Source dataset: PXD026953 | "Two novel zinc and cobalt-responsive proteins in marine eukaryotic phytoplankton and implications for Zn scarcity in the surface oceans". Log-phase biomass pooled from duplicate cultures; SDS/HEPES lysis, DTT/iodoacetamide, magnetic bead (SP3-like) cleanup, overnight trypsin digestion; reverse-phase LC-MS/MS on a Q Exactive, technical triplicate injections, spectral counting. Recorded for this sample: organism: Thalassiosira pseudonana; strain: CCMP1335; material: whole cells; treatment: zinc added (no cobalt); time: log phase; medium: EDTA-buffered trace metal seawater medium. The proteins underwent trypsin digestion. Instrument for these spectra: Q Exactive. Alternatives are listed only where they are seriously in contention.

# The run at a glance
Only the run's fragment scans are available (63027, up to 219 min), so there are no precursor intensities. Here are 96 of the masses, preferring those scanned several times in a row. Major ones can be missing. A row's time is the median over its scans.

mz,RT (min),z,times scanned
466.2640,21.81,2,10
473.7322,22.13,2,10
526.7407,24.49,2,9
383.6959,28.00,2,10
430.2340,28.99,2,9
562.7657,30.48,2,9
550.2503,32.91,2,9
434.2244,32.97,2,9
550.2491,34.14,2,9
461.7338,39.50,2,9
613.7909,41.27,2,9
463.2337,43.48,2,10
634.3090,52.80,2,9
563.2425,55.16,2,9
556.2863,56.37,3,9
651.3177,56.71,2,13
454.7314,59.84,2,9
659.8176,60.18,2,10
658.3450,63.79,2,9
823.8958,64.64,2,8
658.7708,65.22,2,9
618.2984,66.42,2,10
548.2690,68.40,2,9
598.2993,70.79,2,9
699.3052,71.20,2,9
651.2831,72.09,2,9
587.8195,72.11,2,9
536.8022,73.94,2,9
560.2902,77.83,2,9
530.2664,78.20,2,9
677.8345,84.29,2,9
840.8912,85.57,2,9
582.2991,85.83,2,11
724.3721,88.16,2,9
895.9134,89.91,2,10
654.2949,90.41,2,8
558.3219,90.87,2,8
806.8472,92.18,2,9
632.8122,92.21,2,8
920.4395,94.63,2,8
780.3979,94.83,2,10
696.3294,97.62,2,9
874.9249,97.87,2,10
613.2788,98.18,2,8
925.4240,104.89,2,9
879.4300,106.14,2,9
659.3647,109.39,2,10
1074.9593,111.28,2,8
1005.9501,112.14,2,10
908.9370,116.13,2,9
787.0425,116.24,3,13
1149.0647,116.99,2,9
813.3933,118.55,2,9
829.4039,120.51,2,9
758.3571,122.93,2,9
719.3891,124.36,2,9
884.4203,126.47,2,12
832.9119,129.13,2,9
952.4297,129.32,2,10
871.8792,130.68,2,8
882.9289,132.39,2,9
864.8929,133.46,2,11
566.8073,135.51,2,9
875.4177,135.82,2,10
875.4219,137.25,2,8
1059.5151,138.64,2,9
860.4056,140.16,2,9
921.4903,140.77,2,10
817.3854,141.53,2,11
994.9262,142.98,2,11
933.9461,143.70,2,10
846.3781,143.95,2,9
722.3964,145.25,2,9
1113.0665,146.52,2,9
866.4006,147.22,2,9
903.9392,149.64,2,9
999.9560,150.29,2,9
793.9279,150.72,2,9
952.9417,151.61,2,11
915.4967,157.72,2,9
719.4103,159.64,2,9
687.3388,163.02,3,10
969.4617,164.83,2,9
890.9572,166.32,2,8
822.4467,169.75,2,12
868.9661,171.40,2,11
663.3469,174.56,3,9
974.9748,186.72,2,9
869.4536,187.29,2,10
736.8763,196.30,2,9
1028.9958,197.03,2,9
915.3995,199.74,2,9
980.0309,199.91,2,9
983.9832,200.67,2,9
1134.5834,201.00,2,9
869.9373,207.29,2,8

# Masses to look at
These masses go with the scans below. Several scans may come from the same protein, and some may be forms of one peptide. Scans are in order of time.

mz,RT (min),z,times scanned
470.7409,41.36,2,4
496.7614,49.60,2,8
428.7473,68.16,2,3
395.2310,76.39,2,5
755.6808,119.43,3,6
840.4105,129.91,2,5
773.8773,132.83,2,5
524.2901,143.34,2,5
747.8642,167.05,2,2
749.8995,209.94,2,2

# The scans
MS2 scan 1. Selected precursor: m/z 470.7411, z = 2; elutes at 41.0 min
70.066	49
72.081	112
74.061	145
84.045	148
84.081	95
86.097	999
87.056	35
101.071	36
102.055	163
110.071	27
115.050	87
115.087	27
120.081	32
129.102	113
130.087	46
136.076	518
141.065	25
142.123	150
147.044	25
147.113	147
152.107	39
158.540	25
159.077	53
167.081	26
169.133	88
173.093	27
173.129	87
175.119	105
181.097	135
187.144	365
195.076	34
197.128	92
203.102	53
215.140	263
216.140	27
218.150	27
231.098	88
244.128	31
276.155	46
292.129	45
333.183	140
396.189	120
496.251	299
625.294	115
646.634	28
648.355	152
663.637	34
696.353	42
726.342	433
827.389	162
Ranked matches:
1) LTTEYASR [99%]
What each peak is:
175.119: y1
496.251: y4
625.294: y5
726.342: y6
827.389: y7
215.140: b2
197.128: b2-H2O
187.144: a2
141.065: int(AS-H2O)
159.077: int(AS)
203.102: int(TT)
231.098: int(TE)
74.061: Imm-T
84.045: Imm-E-H2O
86.097: Imm-L/I
102.055: Imm-E
136.076: Imm-Y
216.140: b2 iso1

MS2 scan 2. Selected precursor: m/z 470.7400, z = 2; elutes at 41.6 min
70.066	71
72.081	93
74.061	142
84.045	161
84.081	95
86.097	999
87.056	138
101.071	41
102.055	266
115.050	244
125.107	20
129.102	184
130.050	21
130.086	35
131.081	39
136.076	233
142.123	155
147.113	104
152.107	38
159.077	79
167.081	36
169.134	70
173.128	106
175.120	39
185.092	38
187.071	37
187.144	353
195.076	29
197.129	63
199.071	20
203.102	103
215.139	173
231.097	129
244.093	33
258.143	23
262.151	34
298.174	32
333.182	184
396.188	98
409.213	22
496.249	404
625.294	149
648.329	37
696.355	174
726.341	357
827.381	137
Same precursor as scan 1. Recurring here: that scan's b2, y1, y4, y5, y6 and y7.
Ranked matches:
1) LTTEYASR [99%]
What each peak is:
175.120: y1
262.151: y2
333.182: y3
496.249: y4
625.294: y5
726.341: y6
827.381: y7
215.139: b2
197.129: b2-H2O
298.174: b3-H2O
187.144: a2
131.081: int(AS-CO)
159.077: int(AS)
185.092: int(TT-H2O)
203.102: int(TT)
231.097: int(TE)
74.061: Imm-T
84.045: Imm-E-H2O
86.097: Imm-L/I
102.055: Imm-E
136.076: Imm-Y

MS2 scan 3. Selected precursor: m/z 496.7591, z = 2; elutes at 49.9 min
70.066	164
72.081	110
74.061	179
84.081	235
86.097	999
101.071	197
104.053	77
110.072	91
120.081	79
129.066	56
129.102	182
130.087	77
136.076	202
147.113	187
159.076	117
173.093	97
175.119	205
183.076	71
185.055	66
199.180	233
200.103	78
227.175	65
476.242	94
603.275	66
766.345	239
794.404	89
Ranked matches: unidentified

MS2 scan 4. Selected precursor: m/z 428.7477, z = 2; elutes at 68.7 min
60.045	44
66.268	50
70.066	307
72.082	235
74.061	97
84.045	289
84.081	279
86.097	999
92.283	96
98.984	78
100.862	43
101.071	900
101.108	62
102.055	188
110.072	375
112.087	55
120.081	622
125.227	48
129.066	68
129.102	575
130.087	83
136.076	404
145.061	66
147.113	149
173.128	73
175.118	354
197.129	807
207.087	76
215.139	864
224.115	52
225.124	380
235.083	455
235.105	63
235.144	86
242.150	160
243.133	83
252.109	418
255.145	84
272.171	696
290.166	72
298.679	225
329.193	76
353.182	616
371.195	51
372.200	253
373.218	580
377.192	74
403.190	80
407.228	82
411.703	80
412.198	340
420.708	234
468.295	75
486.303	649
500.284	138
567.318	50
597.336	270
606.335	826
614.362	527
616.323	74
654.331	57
Ranked matches:
1) ELQLTPR [80%]
2) none of these [20%]
What each peak is:
175.118: y1
272.171: y2
373.218: y3
486.303: y4
614.362: y5
243.133: b2
371.195: b3
255.145: y2-NH3
468.295: y4-H2O
235.144: y4-NH3^2
597.336: y5-NH3
298.679: y5-H2O^2
225.124: b2-H2O
353.182: b3-H2O
567.318: b5-H2O
102.055: a1
215.139: a2
242.150: int(LQ)
70.066: Imm-P
74.061: Imm-T
84.045: Imm-E-H2O
86.097: Imm-L/I
101.071: Imm-Q
112.087: Imm-R-NH3

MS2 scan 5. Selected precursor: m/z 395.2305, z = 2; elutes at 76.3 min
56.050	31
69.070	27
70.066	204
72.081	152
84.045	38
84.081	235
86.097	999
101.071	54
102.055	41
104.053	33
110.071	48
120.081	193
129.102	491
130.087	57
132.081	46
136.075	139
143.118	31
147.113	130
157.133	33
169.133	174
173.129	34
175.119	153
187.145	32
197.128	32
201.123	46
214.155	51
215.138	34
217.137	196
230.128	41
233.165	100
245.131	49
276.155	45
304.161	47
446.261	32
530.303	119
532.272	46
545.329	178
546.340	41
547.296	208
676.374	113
Ranked matches:
1) IMVGLEK [90%]
2) LMVGLEK [5%]
Leucine and isoleucine cannot be told apart here.
What each peak is for the first candidate:
147.113: y1
276.155: y2
446.261: y4
545.329: y5
676.374: y6
245.131: b2
129.102: y1-H2O
130.087: y1-NH3
217.137: a2
72.081: Imm-V
84.045: Imm-E-H2O
84.081: Imm-K-NH3
86.097: Imm-L/I
102.055: Imm-E
104.053: Imm-M

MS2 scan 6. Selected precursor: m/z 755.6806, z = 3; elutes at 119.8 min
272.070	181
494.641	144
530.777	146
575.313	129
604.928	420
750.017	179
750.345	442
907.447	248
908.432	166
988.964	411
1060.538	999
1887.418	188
Ranked matches:
1) QC[+57.0215]YGTSEIEHPGSLMVATER [60%]
2) none of these [40%]
What each peak is:
575.313: y5
1060.538: y10
530.777: y10^2
907.447: y17^2
988.964: y18^2
272.070: b2-NH3
750.017: precursor-NH3^3
750.345: precursor-NH3^3 iso1

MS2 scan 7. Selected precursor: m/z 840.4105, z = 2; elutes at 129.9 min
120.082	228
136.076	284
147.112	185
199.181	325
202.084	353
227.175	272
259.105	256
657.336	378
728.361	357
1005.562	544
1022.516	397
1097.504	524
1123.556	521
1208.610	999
Ranked matches:
1) SNGAGGLTFFAPQEQR [90%]
What each peak is:
657.336: y5
728.361: y6
1022.516: y8
1123.556: y9
202.084: b2
259.105: b3
120.082: Imm-F

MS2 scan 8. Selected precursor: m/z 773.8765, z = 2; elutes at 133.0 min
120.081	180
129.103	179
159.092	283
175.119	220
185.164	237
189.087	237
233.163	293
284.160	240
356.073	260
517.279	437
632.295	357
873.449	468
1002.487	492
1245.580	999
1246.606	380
Ranked matches:
1) STIGWEQIDGAVDR [99%]
What each peak is:
175.119: y1
517.279: y5
632.295: y6
873.449: y8
1002.487: y9
1245.580: y11
189.087: b2
284.160: b3-H2O
159.092: Imm-W

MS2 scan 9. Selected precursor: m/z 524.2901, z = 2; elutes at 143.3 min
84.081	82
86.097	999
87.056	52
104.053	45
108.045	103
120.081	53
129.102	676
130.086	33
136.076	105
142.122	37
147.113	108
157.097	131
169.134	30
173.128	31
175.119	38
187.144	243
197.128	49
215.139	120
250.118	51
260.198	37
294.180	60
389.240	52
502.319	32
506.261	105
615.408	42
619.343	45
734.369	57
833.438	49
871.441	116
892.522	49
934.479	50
Ranked matches:
1) ITVDLPDFK [99%]
What each peak is:
147.113: y1
294.180: y2
506.261: y4
619.343: y5
734.369: y6
833.438: y7
934.479: y8
215.139: b2
129.102: y1-H2O
130.086: y1-NH3
197.128: b2-H2O
187.144: a2
84.081: Imm-K-NH3
86.097: Imm-L/I
120.081: Imm-F

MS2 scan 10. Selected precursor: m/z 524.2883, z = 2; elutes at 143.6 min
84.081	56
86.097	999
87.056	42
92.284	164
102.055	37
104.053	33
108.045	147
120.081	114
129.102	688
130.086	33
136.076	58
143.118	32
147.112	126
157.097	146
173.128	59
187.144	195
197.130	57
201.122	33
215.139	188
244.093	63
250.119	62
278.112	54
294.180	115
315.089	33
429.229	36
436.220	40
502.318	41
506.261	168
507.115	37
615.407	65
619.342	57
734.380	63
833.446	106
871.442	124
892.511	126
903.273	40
Same precursor as scan 9 and at about the same time. The peaks in common include that scan's b2, y1, y2, y4, y5, y6 and y7.
Ranked matches:
1) ITVDLPDFK [99%]
What each peak is:
147.112: y1
294.180: y2
506.261: y4
619.342: y5
734.380: y6
833.446: y7
215.139: b2
429.229: b4
129.102: y1-H2O
130.086: y1-NH3
197.130: b2-H2O
187.144: a2
173.128: int(TV-CO)
201.122: int(TV)
84.081: Imm-K-NH3
86.097: Imm-L/I
120.081: Imm-F

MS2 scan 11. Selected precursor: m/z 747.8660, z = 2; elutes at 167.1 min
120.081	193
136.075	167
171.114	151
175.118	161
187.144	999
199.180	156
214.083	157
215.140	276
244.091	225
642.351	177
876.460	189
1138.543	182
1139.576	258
Ranked matches:
1) GEGLFDSFGPAIER [90%]
What each peak is:
175.118: y1
642.351: y6
876.460: y8
1138.543: y10
244.091: b3
120.081: Imm-F

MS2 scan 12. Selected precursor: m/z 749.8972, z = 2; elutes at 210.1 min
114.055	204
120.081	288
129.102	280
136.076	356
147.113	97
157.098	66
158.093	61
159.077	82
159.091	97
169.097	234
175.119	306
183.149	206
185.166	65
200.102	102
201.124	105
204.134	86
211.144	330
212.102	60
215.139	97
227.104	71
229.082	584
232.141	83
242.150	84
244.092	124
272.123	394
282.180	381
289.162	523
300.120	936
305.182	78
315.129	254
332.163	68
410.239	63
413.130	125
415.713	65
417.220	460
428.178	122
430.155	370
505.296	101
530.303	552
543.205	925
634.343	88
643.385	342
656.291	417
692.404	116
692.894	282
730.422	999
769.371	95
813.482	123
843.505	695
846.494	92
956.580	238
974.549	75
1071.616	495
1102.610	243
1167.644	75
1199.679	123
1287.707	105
Ranked matches:
1) [+42.0106]-ADAQDLLSILQGGR [99%]
What each peak is:
175.119: y1
232.141: y2
289.162: y3
417.220: y4
530.303: y5
643.385: y6
730.422: y7
843.505: y8
956.580: y9
1071.616: y10
1199.679: y11
114.055: b1
229.082: b2
300.120: b3
428.178: b4
543.205: b5
656.291: b6
769.371: b7
158.093: y1-NH3
272.123: a3
200.102: int(AQ)
201.124: int(LS)
242.150: int(LQ)
244.092: int(QD)
315.129: int(DAQ)
430.155: int(DAQD)
Likely co-fragmented peptide: IPAIQQLVESLTGK (2+, m/z 748.94): y1 147.113, y2 204.134, b2 211.144, b3 282.180, y3 305.182, y5 505.296, y6 634.343, y8 846.494, y9 974.549, y10 1102.610

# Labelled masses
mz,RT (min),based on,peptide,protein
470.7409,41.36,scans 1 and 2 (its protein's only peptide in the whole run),LTTEYASR,Uncharacterized protein (B8CB02) (rests on one peptide)
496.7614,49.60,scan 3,unassigned,-
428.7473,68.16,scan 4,ELQLTPR (uncertain),"sulfate adenylyltransferase (B8BQL7), if the peptide is right"
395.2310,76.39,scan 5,IMVGLEK,ftsH
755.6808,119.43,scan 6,QC[+57.0215]YGTSEIEHPGSLMVATER (uncertain),"sulfate adenylyltransferase (B8BQL7), if the peptide is right"
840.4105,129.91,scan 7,SNGAGGLTFFAPQEQR,ftsH
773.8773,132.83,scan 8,STIGWEQIDGAVDR,ftsH
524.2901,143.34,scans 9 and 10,ITVDLPDFK,ftsH
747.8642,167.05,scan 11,GEGLFDSFGPAIER,Uncharacterized protein (B8C8T4)
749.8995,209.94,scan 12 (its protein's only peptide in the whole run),[+42.0106]-ADAQDLLSILQGGR,Uncharacterized protein (B8BYP7) (rests on one peptide)

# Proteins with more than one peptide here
- Scans 5, 7, 8, 9 and 10: 4 peptides of Metalloprotease (ftsH, B8BVM2, Thalassiosira pseudonana). These scans cover residues 295-303, 356-376 and 420-435 of its 581 residues.